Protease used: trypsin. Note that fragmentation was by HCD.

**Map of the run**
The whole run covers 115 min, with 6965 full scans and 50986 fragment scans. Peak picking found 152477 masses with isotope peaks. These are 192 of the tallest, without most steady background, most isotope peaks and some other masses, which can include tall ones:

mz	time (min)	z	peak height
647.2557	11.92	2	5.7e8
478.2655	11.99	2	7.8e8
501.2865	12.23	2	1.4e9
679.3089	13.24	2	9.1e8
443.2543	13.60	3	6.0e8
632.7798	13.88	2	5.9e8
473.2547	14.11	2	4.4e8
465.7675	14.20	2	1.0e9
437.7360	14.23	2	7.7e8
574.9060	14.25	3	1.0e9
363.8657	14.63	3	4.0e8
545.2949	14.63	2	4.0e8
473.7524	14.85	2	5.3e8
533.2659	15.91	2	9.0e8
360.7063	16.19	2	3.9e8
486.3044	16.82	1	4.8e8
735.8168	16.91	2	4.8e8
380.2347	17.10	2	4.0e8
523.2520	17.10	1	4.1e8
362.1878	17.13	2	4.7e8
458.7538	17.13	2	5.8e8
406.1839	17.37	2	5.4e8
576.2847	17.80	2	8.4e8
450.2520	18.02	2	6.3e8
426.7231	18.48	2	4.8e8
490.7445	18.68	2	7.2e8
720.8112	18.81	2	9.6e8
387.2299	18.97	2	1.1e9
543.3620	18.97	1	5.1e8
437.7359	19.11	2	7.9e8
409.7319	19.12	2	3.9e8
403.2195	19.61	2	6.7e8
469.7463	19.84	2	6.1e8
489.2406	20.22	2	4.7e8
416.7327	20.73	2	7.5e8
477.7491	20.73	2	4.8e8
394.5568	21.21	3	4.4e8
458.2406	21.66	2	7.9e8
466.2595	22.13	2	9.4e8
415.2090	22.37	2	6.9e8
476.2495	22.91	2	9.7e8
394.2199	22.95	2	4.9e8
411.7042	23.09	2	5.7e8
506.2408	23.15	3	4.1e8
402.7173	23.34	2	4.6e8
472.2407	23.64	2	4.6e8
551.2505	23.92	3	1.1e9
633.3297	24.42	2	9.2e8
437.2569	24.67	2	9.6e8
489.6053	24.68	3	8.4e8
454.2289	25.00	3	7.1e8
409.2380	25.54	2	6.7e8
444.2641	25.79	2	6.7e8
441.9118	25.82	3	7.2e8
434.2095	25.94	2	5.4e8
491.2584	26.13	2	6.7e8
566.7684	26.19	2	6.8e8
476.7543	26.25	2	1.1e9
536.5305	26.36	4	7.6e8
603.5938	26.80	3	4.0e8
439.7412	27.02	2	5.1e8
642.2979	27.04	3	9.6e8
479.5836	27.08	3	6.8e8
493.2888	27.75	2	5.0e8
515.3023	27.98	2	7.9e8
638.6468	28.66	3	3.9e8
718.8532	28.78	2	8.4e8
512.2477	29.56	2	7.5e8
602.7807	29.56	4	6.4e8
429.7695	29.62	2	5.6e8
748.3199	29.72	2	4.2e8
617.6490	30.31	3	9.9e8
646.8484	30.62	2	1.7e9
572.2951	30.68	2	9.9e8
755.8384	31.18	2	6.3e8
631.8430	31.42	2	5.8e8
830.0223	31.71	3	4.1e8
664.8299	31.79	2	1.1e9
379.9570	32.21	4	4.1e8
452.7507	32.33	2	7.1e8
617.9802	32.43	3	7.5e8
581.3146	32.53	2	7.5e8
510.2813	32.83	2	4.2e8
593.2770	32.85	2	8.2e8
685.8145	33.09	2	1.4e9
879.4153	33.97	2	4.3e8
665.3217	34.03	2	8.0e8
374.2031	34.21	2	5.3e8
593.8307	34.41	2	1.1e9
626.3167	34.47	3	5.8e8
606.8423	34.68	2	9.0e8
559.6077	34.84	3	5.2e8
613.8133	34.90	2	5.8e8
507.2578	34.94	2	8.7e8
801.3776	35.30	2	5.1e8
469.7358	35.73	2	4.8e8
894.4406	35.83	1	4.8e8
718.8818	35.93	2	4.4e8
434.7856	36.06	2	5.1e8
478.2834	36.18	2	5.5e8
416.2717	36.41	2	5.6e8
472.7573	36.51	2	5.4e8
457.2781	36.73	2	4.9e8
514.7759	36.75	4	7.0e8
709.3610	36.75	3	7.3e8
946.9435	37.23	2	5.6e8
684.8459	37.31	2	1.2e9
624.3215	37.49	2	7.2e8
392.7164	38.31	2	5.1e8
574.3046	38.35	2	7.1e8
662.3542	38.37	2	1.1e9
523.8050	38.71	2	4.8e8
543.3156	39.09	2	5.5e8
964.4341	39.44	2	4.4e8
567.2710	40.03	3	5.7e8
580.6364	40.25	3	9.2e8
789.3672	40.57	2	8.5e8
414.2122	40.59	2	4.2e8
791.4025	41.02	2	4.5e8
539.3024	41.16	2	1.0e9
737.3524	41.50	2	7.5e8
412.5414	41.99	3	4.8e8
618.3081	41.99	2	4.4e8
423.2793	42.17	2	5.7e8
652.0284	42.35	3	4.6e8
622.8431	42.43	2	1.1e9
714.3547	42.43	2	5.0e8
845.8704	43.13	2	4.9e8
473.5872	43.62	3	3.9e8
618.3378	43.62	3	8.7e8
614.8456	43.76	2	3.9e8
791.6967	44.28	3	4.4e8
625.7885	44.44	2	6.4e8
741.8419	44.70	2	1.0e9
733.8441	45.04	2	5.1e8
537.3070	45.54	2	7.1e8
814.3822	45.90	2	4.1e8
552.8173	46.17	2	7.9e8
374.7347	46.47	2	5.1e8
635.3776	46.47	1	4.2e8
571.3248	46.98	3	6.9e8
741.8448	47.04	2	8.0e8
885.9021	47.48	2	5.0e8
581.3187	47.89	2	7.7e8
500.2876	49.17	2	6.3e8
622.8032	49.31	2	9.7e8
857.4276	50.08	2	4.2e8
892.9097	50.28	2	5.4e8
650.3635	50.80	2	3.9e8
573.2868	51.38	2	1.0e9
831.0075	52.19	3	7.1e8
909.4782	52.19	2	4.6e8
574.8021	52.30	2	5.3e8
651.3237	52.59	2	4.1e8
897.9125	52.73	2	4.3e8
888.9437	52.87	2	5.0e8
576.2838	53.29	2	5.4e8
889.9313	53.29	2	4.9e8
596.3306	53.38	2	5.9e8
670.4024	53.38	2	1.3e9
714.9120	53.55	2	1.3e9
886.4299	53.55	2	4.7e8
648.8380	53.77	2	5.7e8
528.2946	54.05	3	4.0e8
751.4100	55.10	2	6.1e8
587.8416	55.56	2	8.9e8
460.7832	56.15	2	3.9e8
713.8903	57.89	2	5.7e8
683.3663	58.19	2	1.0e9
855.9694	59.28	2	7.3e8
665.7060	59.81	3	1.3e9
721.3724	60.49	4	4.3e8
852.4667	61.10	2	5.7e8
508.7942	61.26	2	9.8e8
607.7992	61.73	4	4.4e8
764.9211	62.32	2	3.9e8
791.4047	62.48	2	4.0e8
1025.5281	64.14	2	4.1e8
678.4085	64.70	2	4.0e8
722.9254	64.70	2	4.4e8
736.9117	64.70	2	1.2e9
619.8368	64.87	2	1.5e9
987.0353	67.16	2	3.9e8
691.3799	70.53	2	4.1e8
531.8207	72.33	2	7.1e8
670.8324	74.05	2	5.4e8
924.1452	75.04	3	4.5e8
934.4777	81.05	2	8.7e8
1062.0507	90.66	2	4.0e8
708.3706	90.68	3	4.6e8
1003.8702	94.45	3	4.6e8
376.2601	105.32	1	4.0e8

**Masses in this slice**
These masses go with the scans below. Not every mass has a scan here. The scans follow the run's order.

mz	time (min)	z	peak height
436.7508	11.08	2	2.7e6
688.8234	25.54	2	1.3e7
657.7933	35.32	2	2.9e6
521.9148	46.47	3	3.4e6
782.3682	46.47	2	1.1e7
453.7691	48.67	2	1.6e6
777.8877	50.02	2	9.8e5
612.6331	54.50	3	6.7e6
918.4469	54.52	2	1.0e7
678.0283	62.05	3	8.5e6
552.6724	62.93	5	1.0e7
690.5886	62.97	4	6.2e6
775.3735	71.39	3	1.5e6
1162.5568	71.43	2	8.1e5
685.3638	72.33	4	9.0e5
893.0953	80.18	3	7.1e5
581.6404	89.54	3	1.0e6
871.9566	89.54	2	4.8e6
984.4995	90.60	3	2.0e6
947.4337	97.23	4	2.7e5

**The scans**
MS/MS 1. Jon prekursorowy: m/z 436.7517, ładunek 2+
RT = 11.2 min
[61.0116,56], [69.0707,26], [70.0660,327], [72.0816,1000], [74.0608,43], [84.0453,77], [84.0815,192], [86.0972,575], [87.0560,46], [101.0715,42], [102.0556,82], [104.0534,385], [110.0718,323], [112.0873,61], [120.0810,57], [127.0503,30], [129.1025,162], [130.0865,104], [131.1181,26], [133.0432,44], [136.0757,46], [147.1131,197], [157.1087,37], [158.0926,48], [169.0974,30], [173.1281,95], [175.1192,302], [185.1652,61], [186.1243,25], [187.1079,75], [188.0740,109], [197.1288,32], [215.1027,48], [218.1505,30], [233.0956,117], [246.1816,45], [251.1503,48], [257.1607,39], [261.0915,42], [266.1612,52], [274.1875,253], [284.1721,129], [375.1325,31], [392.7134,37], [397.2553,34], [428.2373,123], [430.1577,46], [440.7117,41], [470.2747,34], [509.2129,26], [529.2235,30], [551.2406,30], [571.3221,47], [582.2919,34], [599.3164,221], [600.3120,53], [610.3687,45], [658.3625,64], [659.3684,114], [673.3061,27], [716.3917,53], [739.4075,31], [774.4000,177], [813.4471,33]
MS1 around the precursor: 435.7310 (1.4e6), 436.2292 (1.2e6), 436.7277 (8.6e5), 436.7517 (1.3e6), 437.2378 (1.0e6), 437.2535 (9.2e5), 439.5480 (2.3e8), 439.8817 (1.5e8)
What each peak is:
m/z 72.0816: imm V
m/z 84.0453: imm E-H2O
m/z 86.0972: imm L/I
m/z 102.0556: imm E
m/z 112.0873: imm R-NH3
m/z 157.1087: y1-H2O
m/z 158.0926: y1-NH3
m/z 175.1192: y1
m/z 257.1607: y2-NH3
m/z 274.1875: y2
m/z 428.2373: precursor-NH3^2+
m/z 470.2747: b4
m/z 571.3221: a5
m/z 582.2919: b5-NH3
m/z 599.3164: b5
m/z 716.3917: y6
Putative IDs:
1. RAELEVR [95%]

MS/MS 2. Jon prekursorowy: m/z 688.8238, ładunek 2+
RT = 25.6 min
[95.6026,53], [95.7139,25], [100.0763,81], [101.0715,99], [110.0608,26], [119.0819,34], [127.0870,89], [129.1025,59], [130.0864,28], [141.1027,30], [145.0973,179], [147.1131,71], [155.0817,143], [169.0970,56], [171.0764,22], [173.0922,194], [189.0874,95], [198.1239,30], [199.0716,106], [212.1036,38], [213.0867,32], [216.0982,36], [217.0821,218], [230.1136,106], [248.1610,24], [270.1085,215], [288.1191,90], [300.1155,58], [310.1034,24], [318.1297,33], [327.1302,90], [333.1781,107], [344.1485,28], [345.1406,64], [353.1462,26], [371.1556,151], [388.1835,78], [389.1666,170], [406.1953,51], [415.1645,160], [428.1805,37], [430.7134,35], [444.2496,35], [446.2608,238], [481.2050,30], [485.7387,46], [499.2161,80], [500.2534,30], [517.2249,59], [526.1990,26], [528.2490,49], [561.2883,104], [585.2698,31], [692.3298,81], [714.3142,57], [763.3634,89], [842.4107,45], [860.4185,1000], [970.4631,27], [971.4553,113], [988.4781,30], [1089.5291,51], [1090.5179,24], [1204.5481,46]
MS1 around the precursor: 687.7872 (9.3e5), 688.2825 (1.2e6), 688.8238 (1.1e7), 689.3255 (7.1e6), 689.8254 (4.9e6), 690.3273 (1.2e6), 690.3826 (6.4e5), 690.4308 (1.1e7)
What each peak is:
m/z 101.0715: imm Q
m/z 129.1025: y1-H2O
m/z 130.0864: y1-NH3
m/z 141.1027: PA-CO internal
m/z 145.0973: a2
m/z 147.1131: y1
m/z 155.0817: b2-H2O
m/z 169.0970: PA internal
m/z 173.0922: b2
m/z 189.0874: TD-CO internal
m/z 199.0716: TD-H2O internal
m/z 212.1036: TQ-H2O internal
m/z 217.0821: TD internal
m/z 230.1136: TQ internal
m/z 270.1085: b3-H2O
m/z 288.1191: b3
m/z 318.1297: TDT internal
m/z 327.1302: DTQ-H2O internal
m/z 333.1781: y3
m/z 345.1406: DTQ internal
m/z 371.1556: b4-H2O
m/z 389.1666: b4
m/z 415.1645: PAMD internal
m/z 430.7134: y8^2+
m/z 446.2608: y4
m/z 485.7387: y9-H2O^2+
m/z 499.2161: b5-H2O
m/z 517.2249: b5
m/z 528.2490: PAMDL internal
m/z 561.2883: y5
m/z 585.2698: PAMDLG internal
m/z 692.3298: y6
m/z 763.3634: y7
m/z 842.4107: y8-H2O
m/z 860.4185: y8
m/z 970.4631: y9-H2O
m/z 971.4553: y9-NH3
m/z 988.4781: y9
m/z 1089.5291: y10
m/z 1204.5481: y11
Putative IDs:
1. ATDTQPAMDLGEK [99%]

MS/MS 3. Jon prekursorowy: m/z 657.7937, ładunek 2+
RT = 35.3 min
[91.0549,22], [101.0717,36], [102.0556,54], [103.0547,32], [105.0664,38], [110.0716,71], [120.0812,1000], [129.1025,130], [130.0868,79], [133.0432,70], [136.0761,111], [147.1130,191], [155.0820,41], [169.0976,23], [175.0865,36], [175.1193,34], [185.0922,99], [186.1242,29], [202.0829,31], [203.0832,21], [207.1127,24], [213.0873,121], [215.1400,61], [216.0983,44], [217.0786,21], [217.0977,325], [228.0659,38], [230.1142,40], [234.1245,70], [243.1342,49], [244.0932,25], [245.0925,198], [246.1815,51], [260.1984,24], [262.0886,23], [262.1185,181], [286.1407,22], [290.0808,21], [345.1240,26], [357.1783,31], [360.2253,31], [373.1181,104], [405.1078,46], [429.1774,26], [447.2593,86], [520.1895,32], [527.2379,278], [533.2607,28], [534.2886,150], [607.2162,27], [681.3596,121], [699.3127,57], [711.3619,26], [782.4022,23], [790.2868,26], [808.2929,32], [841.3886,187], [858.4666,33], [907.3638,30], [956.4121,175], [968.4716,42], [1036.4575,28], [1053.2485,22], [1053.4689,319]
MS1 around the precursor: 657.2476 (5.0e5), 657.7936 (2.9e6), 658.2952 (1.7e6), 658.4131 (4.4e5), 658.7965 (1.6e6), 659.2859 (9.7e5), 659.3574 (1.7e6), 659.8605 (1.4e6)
What each peak is:
m/z 120.0812: imm F
m/z 129.1025: y1-H2O
m/z 130.0868: y1-NH3
m/z 133.0432: imm C(cam)
m/z 147.1130: y1
m/z 185.0922: PD-CO internal
m/z 202.0829: SN internal
m/z 213.0873: PD internal
m/z 234.1245: a2
m/z 245.0925: b2-NH3
m/z 246.1815: y2
m/z 262.1185: b2
m/z 360.2253: y3
m/z 373.1181: PDC(+57.02) internal
m/z 447.2593: y4
m/z 520.1895: PDC(+57.02)F internal
m/z 527.2379: y9^2+
m/z 534.2886: y5
m/z 607.2162: PDC(+57.02)FS internal
m/z 681.3596: y6
m/z 841.3886: y7
m/z 956.4121: y8
m/z 1053.4689: y9
Putative IDs:
1. FNPDC(+57.02)FSSNVK [99%]

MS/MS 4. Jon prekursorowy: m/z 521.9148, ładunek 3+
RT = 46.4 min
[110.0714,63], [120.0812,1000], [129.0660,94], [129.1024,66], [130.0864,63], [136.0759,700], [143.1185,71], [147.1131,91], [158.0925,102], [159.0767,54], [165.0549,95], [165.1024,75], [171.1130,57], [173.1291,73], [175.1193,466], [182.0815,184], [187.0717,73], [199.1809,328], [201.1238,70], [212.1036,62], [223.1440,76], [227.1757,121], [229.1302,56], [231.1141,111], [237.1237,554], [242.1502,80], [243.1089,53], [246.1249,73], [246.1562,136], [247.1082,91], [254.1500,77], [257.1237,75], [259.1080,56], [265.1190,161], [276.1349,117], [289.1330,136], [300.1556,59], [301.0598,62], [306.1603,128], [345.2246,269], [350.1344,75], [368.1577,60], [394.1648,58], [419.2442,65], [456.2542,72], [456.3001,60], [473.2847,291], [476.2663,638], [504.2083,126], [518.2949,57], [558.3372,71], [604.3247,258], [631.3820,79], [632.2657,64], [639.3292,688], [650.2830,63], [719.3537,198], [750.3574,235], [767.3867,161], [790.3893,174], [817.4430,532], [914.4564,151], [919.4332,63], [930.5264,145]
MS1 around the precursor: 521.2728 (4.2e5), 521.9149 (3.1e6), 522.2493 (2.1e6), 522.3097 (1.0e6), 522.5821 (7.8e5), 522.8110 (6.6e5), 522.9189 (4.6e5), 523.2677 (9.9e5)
What each peak is:
m/z 158.0925: y1-NH3
m/z 159.0767: b2
m/z 175.1193: y1
m/z 229.1302: y2-NH3
m/z 246.1562: y2
m/z 254.1500: b3-H2O
m/z 345.2246: y3
m/z 456.2542: y4-NH3
m/z 473.2847: y4
m/z 604.3247: y5
m/z 719.3537: y6
m/z 790.3893: y7
m/z 919.4332: y8
Putative IDs:
1. GTLQNMEADMQVAR [99%]
Another precursor seems to contribute: TYEGAQFQYGIMR/3 at m/z 521.91, with b2 265.1190, y2 306.1603, b3 394.1648, y3 419.2442, y4 476.2663, y5 639.3292, b6 650.2830, y6 767.3867, y7 914.4564

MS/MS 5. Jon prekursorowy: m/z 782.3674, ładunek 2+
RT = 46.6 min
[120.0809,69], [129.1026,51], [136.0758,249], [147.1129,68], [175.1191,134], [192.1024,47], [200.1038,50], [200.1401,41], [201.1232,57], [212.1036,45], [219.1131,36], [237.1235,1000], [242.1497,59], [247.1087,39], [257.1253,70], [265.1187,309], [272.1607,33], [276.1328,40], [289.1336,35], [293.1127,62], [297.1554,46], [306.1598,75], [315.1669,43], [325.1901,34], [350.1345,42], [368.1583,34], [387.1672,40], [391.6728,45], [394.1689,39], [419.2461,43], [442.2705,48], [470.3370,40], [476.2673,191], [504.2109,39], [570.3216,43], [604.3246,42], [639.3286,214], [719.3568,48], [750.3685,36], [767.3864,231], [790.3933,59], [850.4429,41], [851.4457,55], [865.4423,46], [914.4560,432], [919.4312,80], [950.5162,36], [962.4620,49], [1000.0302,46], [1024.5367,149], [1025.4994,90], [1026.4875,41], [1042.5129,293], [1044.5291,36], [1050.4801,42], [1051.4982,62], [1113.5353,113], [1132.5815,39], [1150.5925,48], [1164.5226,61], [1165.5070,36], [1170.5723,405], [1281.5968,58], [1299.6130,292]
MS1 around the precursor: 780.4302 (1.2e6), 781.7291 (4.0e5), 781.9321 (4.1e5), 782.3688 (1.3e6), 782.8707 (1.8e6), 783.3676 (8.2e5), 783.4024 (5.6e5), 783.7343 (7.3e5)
The same neutral mass as scan 4, in a different charge state and at about the same time. Shared peaks include scan 4's y1, y5, y6, y7 and y8.
What each peak is:
m/z 175.1191: y1
m/z 272.1607: b3
m/z 604.3246: y5
m/z 719.3568: y6
m/z 790.3933: y7
m/z 919.4312: y8
m/z 1050.4801: y9
m/z 1164.5226: y10
Putative IDs:
1. GTLQNMEADMQVAR [90%]
Another precursor seems to contribute: TYEGAQFQYGIMR/2 at m/z 782.37, with b2 265.1187, y2 306.1598, y3 419.2461, y4 476.2673, y5 639.3286, y6 767.3864, y7 914.4560, y8 1042.5129, y10 1170.5723, y11 1299.6130

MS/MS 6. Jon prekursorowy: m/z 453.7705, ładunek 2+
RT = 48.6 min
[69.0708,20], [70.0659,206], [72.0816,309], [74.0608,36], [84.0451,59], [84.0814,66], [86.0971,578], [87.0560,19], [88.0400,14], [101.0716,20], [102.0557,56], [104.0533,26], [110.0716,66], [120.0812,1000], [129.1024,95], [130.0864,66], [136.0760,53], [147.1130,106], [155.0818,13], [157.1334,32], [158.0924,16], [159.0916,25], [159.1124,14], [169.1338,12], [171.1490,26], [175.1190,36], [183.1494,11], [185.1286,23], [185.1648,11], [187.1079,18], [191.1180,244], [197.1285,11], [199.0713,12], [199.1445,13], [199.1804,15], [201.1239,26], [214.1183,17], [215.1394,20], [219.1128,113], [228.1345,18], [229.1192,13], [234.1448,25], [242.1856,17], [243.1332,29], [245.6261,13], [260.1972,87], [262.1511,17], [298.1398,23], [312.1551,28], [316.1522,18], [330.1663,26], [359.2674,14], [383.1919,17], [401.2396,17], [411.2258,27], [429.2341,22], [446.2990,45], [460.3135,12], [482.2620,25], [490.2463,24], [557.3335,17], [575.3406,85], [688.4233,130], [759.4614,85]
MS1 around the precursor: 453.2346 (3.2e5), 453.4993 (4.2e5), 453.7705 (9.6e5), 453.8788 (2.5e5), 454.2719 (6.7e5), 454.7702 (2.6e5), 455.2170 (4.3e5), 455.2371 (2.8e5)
What each peak is:
m/z 72.0816: imm V
m/z 84.0451: imm E-H2O
m/z 84.0814: imm K-NH3
m/z 86.0971: imm L/I
m/z 102.0557: imm E
m/z 120.0812: imm F
m/z 129.1024: y1-H2O
m/z 130.0864: y1-NH3
m/z 147.1130: y1
m/z 157.1334: AI-CO internal
m/z 159.1124: SV-CO internal
m/z 185.1286: AI internal
m/z 187.1079: SV internal
m/z 191.1180: a2
m/z 215.1394: y4-NH3^2+
m/z 219.1128: b2
m/z 242.1856: y2-H2O
m/z 243.1332: IE internal
m/z 260.1972: y2
m/z 298.1398: ESV-H2O internal
m/z 312.1551: IES-H2O internal
m/z 316.1522: ESV internal
m/z 330.1663: IES internal
m/z 359.2674: y3
m/z 429.2341: IESV internal
m/z 446.2990: y4
m/z 557.3335: y5-H2O
m/z 575.3406: y5
m/z 688.4233: y6
m/z 759.4614: y7
Putative IDs:
1. FAIESVLK [99%]

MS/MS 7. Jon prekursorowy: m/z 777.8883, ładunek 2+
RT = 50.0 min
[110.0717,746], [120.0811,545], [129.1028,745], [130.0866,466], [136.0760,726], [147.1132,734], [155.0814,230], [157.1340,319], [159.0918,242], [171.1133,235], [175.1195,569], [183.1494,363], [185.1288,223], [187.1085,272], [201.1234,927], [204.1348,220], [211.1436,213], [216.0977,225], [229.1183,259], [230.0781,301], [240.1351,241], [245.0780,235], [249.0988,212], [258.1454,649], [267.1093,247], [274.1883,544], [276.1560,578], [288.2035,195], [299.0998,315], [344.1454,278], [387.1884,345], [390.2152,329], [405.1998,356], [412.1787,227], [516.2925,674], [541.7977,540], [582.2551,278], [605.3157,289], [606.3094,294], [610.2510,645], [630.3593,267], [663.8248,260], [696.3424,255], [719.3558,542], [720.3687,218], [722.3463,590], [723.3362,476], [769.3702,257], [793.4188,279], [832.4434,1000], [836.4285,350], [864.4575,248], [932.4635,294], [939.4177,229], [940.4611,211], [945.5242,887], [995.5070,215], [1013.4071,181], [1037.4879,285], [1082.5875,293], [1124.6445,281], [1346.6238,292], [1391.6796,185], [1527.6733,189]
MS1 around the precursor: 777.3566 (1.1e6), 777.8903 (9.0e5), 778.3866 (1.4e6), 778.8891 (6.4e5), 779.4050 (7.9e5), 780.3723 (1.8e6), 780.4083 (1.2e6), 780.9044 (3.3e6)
What each peak is:
m/z 110.0717: imm H
m/z 129.1028: y1-H2O
m/z 130.0866: y1-NH3
m/z 147.1132: y1
m/z 201.1234: a2
m/z 229.1183: b2
m/z 245.0780: DE internal
m/z 249.0988: EH-H2O internal
m/z 258.1454: y2-H2O
m/z 267.1093: EH internal
m/z 276.1560: y2
m/z 344.1454: b3
m/z 387.1884: y3-H2O
m/z 405.1998: y3
m/z 541.7977: y9^2+
m/z 582.2551: a5
m/z 605.3157: y5
m/z 606.3094: y10^2+
m/z 610.2510: b5
m/z 663.8248: y11^2+
m/z 719.3558: y6
m/z 720.3687: y12^2+
m/z 723.3362: b6
m/z 769.3702: precursor-NH3^2+
m/z 832.4434: y7
m/z 836.4285: b7
m/z 932.4635: b8-H2O
m/z 945.5242: y8
m/z 1037.4879: b9
m/z 1082.5875: y9
Putative IDs:
1. DIDEHLLNSIEEK [99%]

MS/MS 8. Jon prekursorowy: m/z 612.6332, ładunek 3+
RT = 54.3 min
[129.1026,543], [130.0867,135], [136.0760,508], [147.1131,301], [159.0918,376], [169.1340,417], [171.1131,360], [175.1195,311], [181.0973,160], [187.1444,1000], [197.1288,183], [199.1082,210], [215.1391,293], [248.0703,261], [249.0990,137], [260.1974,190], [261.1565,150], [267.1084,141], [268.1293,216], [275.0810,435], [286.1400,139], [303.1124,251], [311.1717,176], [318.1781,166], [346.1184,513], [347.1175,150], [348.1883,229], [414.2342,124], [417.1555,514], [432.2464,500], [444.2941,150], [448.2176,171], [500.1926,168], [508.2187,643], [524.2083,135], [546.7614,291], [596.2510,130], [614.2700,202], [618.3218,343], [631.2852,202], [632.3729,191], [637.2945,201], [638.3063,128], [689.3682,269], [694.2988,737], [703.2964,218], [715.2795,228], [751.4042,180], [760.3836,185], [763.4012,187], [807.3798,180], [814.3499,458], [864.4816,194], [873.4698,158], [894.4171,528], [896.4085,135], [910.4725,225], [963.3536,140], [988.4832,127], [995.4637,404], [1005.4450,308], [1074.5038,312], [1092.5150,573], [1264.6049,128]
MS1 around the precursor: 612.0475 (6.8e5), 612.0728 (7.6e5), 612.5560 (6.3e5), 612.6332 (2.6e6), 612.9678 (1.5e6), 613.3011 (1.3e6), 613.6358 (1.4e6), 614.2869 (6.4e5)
What each peak is:
m/z 129.1026: y1-H2O
m/z 130.0867: y1-NH3
m/z 147.1131: y1
m/z 159.0918: imm W
m/z 187.1444: a2
m/z 197.1288: b2-H2O
m/z 215.1391: b2
m/z 261.1565: y2
m/z 268.1293: PTS-H2O internal
m/z 286.1400: PTS internal
m/z 303.1124: C(+57.02)AA internal
m/z 311.1717: b3-H2O
m/z 346.1184: NC(+57.02)A internal
m/z 348.1883: y3
m/z 417.1555: NC(+57.02)AA internal
m/z 508.2187: y4
m/z 546.7614: y9^2+
m/z 631.2852: b6
m/z 694.2988: y5
m/z 807.3798: y6
m/z 894.4171: y7
m/z 995.4637: y8
m/z 1074.5038: y9-H2O
m/z 1092.5150: y9
Putative IDs:
1. TINC(+57.02)AAIPTSLWC(+57.02)SNK [99%]

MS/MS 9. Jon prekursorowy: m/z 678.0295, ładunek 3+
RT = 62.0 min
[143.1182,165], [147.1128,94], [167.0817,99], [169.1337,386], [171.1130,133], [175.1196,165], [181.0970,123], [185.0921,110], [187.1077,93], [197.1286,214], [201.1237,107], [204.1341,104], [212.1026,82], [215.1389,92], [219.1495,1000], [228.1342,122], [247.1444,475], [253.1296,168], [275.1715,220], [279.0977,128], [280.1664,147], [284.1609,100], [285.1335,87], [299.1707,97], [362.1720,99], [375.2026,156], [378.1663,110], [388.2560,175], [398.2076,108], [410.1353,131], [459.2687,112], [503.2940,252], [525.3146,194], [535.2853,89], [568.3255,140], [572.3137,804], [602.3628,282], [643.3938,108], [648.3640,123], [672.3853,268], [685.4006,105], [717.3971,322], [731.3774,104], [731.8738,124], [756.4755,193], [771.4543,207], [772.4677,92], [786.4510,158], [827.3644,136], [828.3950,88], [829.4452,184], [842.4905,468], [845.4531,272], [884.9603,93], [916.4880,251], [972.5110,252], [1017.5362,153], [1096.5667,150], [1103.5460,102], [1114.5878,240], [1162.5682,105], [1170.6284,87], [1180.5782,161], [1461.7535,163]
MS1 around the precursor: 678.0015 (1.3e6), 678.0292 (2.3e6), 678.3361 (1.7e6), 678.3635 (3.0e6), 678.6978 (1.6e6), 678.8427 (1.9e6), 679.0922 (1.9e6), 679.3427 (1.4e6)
What each peak is:
m/z 147.1128: y1
m/z 187.1077: y2-NH3
m/z 204.1341: y2
m/z 219.1495: a2
m/z 247.1444: b2
m/z 275.1715: y3
m/z 284.1609: PVS internal
m/z 375.2026: b3
m/z 388.2560: y4
m/z 525.3146: y5
m/z 672.3853: y6
m/z 731.3774: y14^2+
m/z 731.8738: y14^2+ isotope
m/z 771.4543: y7
m/z 829.4452: y16^2+
m/z 842.4905: y8
m/z 884.9603: y17-NH3^2+
m/z 1170.6284: y11
m/z 1461.7535: y14
Putative IDs:
1. FVQPVSGFDNVAVFHIAGK [99%]

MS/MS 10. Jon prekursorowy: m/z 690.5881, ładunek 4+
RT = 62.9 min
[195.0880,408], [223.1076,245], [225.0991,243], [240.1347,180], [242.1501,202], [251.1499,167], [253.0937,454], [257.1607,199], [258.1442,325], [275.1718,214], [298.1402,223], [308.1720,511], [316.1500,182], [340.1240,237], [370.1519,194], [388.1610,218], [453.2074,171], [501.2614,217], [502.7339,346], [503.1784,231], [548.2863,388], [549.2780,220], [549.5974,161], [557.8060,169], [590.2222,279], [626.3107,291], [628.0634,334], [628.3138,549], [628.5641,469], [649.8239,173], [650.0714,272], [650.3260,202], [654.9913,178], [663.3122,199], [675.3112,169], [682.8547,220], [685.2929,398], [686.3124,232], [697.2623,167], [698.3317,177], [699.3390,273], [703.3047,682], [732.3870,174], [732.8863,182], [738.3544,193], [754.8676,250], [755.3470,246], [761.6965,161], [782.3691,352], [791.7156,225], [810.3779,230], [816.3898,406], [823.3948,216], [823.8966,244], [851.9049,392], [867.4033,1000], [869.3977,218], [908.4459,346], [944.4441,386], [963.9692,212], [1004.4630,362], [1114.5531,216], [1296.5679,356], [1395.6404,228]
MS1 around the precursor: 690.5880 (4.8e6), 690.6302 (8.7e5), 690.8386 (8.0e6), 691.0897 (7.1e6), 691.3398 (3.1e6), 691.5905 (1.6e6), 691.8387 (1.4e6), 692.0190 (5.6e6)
What each peak is:
m/z 195.0880: GH internal
m/z 223.1076: a2
m/z 225.0991: SH internal
m/z 242.1501: IQ internal
m/z 251.1499: HL internal
m/z 253.0937: HD internal
m/z 257.1607: y2-H2O
m/z 258.1442: y2-NH3
m/z 275.1718: y2
m/z 298.1402: DSI-H2O internal
m/z 308.1720: IGH internal
m/z 316.1500: DSI internal
m/z 340.1240: SHD internal
m/z 370.1519: b3-H2O
m/z 388.1610: b3
m/z 453.2074: HDSI internal
m/z 502.7339: y8^2+
m/z 548.2863: y4
m/z 590.2222: b5
m/z 626.3107: b11^2+
m/z 628.0634: y21^4+
m/z 628.3138: y21^4+ isotope
m/z 628.5641: y21^4+ 2nd isotope
m/z 649.8239: y22^4+
m/z 650.0714: y22^4+ isotope
m/z 650.3260: y22^4+ 2nd isotope
m/z 663.3122: y5
m/z 675.3112: a6
m/z 682.8547: b12^2+
m/z 685.2929: b6-H2O
m/z 703.3047: b6
m/z 732.3870: b13^2+
m/z 732.8863: b13^2+ isotope
m/z 754.8676: y12^2+
m/z 810.3779: y6
m/z 816.3898: b7
m/z 823.3948: y13^2+
m/z 823.8966: y13^2+ isotope
m/z 851.9049: y14^2+
m/z 867.4033: y7
m/z 908.4459: y15^2+
m/z 944.4441: b8
m/z 963.9692: y16-NH3^2+
m/z 1004.4630: y8
m/z 1114.5531: b10
m/z 1296.5679: y10
m/z 1395.6404: y11
Putative IDs:
1. YSHDSIIQIGHLVYEHGFDC(+57.02)LQK [99%]

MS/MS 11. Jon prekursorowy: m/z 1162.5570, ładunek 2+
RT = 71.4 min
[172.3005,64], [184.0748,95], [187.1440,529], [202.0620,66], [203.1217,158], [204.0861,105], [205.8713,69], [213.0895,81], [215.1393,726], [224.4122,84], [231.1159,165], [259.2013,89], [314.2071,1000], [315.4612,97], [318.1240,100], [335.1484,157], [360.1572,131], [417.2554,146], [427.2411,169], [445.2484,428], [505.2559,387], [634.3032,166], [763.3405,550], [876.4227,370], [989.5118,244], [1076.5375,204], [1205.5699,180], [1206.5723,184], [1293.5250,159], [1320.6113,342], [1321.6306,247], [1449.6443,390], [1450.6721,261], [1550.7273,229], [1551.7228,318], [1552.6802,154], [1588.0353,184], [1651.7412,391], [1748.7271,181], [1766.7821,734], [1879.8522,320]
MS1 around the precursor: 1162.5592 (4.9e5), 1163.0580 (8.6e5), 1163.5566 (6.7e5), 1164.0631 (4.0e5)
What each peak is:
m/z 187.1440: a2
m/z 203.1217: VM-CO internal
m/z 215.1393: b2
m/z 231.1159: VM internal
m/z 314.2071: b3
m/z 318.1240: y2-NH3
m/z 335.1484: y2
m/z 360.1572: MID internal
m/z 417.2554: a4
m/z 427.2411: b4-H2O
m/z 445.2484: b4
m/z 505.2559: y4
m/z 634.3032: y5
m/z 763.3405: y6
m/z 876.4227: y7
m/z 989.5118: y8
m/z 1076.5375: y9
m/z 1205.5699: y10
m/z 1206.5723: y10 isotope
m/z 1320.6113: y11
m/z 1449.6443: y12
m/z 1550.7273: y13
m/z 1551.7228: y13 isotope
m/z 1651.7412: y14
m/z 1766.7821: y15
m/z 1879.8522: y16
Putative IDs:
1. TIVMIDTTEDESLIEEGLC(+57.02)R [99%]

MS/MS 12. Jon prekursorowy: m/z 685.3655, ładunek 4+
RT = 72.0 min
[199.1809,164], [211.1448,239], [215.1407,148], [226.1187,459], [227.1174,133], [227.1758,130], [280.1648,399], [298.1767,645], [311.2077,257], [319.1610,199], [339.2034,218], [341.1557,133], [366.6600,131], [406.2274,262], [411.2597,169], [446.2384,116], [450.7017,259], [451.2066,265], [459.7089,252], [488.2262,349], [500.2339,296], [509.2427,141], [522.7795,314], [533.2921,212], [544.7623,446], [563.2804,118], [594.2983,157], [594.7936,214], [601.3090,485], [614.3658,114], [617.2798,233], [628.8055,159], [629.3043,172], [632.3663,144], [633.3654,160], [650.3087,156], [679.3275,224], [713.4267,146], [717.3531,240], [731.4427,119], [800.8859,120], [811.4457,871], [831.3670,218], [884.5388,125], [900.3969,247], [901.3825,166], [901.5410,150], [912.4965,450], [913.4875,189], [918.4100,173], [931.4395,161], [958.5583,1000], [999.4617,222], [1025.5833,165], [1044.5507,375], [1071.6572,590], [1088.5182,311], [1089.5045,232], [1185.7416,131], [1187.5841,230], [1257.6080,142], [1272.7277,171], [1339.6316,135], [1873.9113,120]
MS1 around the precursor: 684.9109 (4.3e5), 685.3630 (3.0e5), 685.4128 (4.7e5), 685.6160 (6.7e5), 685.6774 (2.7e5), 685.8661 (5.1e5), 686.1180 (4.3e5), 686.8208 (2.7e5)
What each peak is:
m/z 199.1809: LI-CO internal
m/z 211.1448: PI internal
m/z 215.1407: IT internal
m/z 226.1187: PAG internal
m/z 227.1174: y2
m/z 227.1758: LI internal
m/z 339.2034: PAGL internal
m/z 341.1557: y3
m/z 366.6600: b6^2+
m/z 406.2274: y7^2+
m/z 446.2384: IFNA internal
m/z 450.7017: b8-H2O^2+
m/z 451.2066: b8-H2O^2+ isotope
m/z 459.7089: b8^2+
m/z 488.2262: y4
m/z 500.2339: b9-H2O^2+
m/z 509.2427: b9^2+
m/z 544.7623: b10^2+
m/z 594.2983: b11^2+
m/z 601.3090: y5
m/z 617.2798: b5
m/z 628.8055: b12-H2O^2+
m/z 629.3043: b12-NH3^2+
m/z 679.3275: b13-H2O^2+
m/z 800.8859: b16^2+
m/z 811.4457: y7
m/z 831.3670: b7
m/z 900.3969: b8-H2O
m/z 901.3825: b8-NH3
m/z 912.4965: y8
m/z 913.4875: precursor^3+
m/z 918.4100: b8
m/z 999.4617: b9-H2O
m/z 1025.5833: y9
m/z 1088.5182: b10
m/z 1187.5841: b11
Putative IDs:
1. ENHHVDVSVAVSTPAGLITPIIFNAH [99%]

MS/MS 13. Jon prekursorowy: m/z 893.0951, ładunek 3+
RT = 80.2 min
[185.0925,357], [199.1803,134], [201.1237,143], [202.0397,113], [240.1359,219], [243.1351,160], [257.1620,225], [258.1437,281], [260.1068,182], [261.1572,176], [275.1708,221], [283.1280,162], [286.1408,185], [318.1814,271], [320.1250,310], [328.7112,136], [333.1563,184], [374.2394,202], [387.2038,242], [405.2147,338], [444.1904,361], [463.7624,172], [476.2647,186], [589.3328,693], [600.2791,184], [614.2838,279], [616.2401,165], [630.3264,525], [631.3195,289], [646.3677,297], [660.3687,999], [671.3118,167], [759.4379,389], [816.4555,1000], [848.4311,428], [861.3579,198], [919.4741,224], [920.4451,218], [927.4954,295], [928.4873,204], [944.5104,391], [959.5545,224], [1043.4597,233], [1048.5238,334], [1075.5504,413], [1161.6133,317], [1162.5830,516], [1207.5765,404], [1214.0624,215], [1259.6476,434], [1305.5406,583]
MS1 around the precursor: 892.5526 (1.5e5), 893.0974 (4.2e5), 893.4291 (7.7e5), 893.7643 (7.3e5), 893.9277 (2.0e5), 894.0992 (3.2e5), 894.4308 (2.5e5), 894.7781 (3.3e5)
What each peak is:
m/z 185.0925: PS internal
m/z 243.1351: y4-NH3^2+
m/z 257.1620: y2-H2O
m/z 258.1437: y2-NH3
m/z 260.1068: MQ internal
m/z 275.1708: y2
m/z 318.1814: b3
m/z 374.2394: y3
m/z 444.1904: PSMQ internal
m/z 463.7624: y9-H2O^2+
m/z 589.3328: y5
m/z 600.2791: PSMQGV internal
m/z 630.3264: y12^2+
m/z 660.3687: y6
m/z 759.4379: y7
m/z 816.4555: y8
m/z 927.4954: y9-NH3
m/z 944.5104: y9
m/z 1043.4597: b9
m/z 1075.5504: y10
m/z 1162.5830: y11
m/z 1259.6476: y12
m/z 1305.5406: b11
Putative IDs:
1. LGFYSSWDSFDLPSMQGVASQVQK [98%]

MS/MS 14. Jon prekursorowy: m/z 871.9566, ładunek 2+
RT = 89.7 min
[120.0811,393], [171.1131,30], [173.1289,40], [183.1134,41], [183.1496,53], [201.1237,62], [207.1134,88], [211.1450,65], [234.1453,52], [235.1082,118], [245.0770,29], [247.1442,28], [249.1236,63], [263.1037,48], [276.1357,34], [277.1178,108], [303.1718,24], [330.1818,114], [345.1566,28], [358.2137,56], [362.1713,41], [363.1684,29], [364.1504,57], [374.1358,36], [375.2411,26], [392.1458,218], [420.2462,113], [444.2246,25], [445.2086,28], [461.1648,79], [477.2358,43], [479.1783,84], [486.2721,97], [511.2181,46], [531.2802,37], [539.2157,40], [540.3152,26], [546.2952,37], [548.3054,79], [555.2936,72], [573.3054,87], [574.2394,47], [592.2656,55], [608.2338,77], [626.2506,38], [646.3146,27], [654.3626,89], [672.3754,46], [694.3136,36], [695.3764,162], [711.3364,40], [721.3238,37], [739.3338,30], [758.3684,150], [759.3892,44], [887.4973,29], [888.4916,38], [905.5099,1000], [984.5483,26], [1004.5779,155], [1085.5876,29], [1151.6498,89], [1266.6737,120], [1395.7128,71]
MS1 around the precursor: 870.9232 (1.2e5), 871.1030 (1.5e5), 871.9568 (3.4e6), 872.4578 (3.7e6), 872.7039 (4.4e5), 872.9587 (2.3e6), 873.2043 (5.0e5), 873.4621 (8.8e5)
What each peak is:
m/z 120.0811: imm F
m/z 173.1289: a2
m/z 183.1134: b2-H2O
m/z 183.1496: PI-CO internal
m/z 201.1237: b2
m/z 207.1134: SF-CO internal
m/z 211.1450: PI internal
m/z 234.1453: y2
m/z 235.1082: SF internal
m/z 245.0770: ED internal
m/z 247.1442: FV internal
m/z 249.1236: FE-CO internal
m/z 263.1037: DF internal
m/z 276.1357: FQ internal
m/z 277.1178: FE internal
m/z 330.1818: b3-H2O
m/z 345.1566: FQS-H2O internal
m/z 358.2137: PIF internal
m/z 362.1713: DFV internal
m/z 363.1684: FQS internal
m/z 364.1504: SFE internal
m/z 374.1358: FED-H2O internal
m/z 392.1458: FED internal
m/z 420.2462: y4
m/z 477.2358: b4
m/z 479.1783: SFED internal
m/z 486.2721: PIFQ internal
m/z 531.2802: y5-NH3
m/z 539.2157: FEDF internal
m/z 548.3054: y5
m/z 573.3054: PIFQS internal
m/z 592.2656: b5
m/z 672.3754: PIFQSV internal
m/z 695.3764: y6
m/z 711.3364: a6
m/z 721.3238: b6-H2O
m/z 739.3338: b6
m/z 887.4973: y8-H2O
m/z 888.4916: y8-NH3
m/z 905.5099: y8
m/z 1004.5779: y9
m/z 1151.6498: y10
m/z 1266.6737: y11
m/z 1395.7128: y12
Putative IDs:
1. LSFEDFVPIFQSVSK [99%]

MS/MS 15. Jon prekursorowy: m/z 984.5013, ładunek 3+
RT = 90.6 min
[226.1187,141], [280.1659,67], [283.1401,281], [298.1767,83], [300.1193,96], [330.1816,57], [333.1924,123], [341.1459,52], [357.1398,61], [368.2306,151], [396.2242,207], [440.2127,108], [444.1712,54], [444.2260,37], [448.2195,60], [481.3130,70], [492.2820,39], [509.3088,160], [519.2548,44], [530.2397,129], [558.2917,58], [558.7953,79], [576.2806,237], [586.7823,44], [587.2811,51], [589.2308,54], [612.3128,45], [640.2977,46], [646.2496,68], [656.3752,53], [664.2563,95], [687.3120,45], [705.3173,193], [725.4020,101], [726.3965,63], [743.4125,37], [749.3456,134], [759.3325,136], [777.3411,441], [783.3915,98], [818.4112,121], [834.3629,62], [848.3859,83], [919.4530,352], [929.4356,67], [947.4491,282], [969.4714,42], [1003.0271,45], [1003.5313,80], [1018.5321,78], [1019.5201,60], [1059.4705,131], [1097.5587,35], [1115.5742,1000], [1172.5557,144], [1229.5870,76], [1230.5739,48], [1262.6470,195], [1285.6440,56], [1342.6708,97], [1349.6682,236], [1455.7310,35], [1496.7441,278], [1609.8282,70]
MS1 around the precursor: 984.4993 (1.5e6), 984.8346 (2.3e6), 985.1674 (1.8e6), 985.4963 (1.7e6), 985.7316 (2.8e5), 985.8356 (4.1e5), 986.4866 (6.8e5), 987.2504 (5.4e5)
What each peak is:
m/z 226.1187: PQ internal
m/z 280.1659: PVT-H2O internal
m/z 283.1401: PQG internal
m/z 298.1767: PVT internal
m/z 300.1193: PSD internal
m/z 333.1924: y2
m/z 357.1398: PSDG internal
m/z 396.2242: GIPQ internal
m/z 444.1712: PSDGS internal
m/z 444.2260: y3-H2O
m/z 509.3088: PQGLI internal
m/z 519.2548: y4
m/z 558.2917: y10^2+
m/z 558.7953: y10^2+ isotope
m/z 576.2806: y5
m/z 656.3752: PQGLIF internal
m/z 687.3120: y6-H2O
m/z 705.3173: y6
m/z 749.3456: a8
m/z 759.3325: b8-H2O
m/z 777.3411: b8
m/z 818.4112: y7
m/z 834.3629: b9
m/z 919.4530: y8
m/z 929.4356: b10-H2O
m/z 947.4491: b10
m/z 1003.0271: y18^2+
m/z 1003.5313: y18^2+ isotope
m/z 1018.5321: y9
m/z 1097.5587: y10-H2O
m/z 1115.5742: y10
m/z 1172.5557: b12
m/z 1229.5870: b13
m/z 1262.6470: y11
m/z 1342.6708: b14
m/z 1349.6682: y12
m/z 1455.7310: b15
m/z 1496.7441: y13
m/z 1609.8282: y14
Putative IDs:
1. AVPSDGSYGIPQGLIFSFPVTIEGGEWK [99%]

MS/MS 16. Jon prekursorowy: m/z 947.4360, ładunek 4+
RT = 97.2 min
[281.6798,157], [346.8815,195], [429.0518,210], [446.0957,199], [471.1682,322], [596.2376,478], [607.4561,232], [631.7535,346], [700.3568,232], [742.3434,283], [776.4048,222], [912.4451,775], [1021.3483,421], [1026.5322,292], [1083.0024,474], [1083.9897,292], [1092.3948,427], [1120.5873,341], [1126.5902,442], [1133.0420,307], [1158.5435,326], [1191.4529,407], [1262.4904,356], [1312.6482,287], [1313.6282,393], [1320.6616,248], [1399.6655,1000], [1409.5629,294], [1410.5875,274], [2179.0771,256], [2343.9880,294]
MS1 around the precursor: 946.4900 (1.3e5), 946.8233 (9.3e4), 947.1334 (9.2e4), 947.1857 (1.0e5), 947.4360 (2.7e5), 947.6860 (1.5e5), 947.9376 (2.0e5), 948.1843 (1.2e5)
What each peak is:
m/z 742.3434: y7
m/z 912.4451: y9
m/z 1021.3483: b9
m/z 1083.0024: y21^2+
m/z 1092.3948: b10
m/z 1126.5902: y11
m/z 1191.4529: b11
m/z 1262.4904: b12
m/z 1312.6482: y13
m/z 1399.6655: y14
m/z 1409.5629: b13
Putative IDs:
1. FGDPDEC(+57.02)AEAVAFLVSDEASYISGETIGINGGMHAR as its M+1 isotope [90%]

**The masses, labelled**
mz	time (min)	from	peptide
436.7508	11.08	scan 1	RAELEVR
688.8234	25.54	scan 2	ATDTQPAMDLGEK
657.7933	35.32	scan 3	FNPDC(+57.02)FSSNVK
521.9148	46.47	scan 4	GTLQNMEADMQVAR
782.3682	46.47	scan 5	GTLQNMEADMQVAR
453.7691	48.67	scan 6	FAIESVLK
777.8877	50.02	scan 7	DIDEHLLNSIEEK
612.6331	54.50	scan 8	TINC(+57.02)AAIPTSLWC(+57.02)SNK
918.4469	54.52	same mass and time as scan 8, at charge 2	TINC(+57.02)AAIPTSLWC(+57.02)SNK
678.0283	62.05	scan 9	FVQPVSGFDNVAVFHIAGK
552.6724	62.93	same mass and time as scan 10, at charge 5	YSHDSIIQIGHLVYEHGFDC(+57.02)LQK
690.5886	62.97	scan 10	YSHDSIIQIGHLVYEHGFDC(+57.02)LQK
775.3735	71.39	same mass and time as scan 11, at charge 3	TIVMIDTTEDESLIEEGLC(+57.02)R
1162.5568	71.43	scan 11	TIVMIDTTEDESLIEEGLC(+57.02)R
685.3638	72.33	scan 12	ENHHVDVSVAVSTPAGLITPIIFNAH
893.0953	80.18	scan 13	LGFYSSWDSFDLPSMQGVASQVQK
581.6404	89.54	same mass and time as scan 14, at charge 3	LSFEDFVPIFQSVSK
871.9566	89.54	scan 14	LSFEDFVPIFQSVSK
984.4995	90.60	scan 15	AVPSDGSYGIPQGLIFSFPVTIEGGEWK
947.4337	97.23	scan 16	FGDPDEC(+57.02)AEAVAFLVSDEASYISGETIGINGGMHAR as its M+1 isotope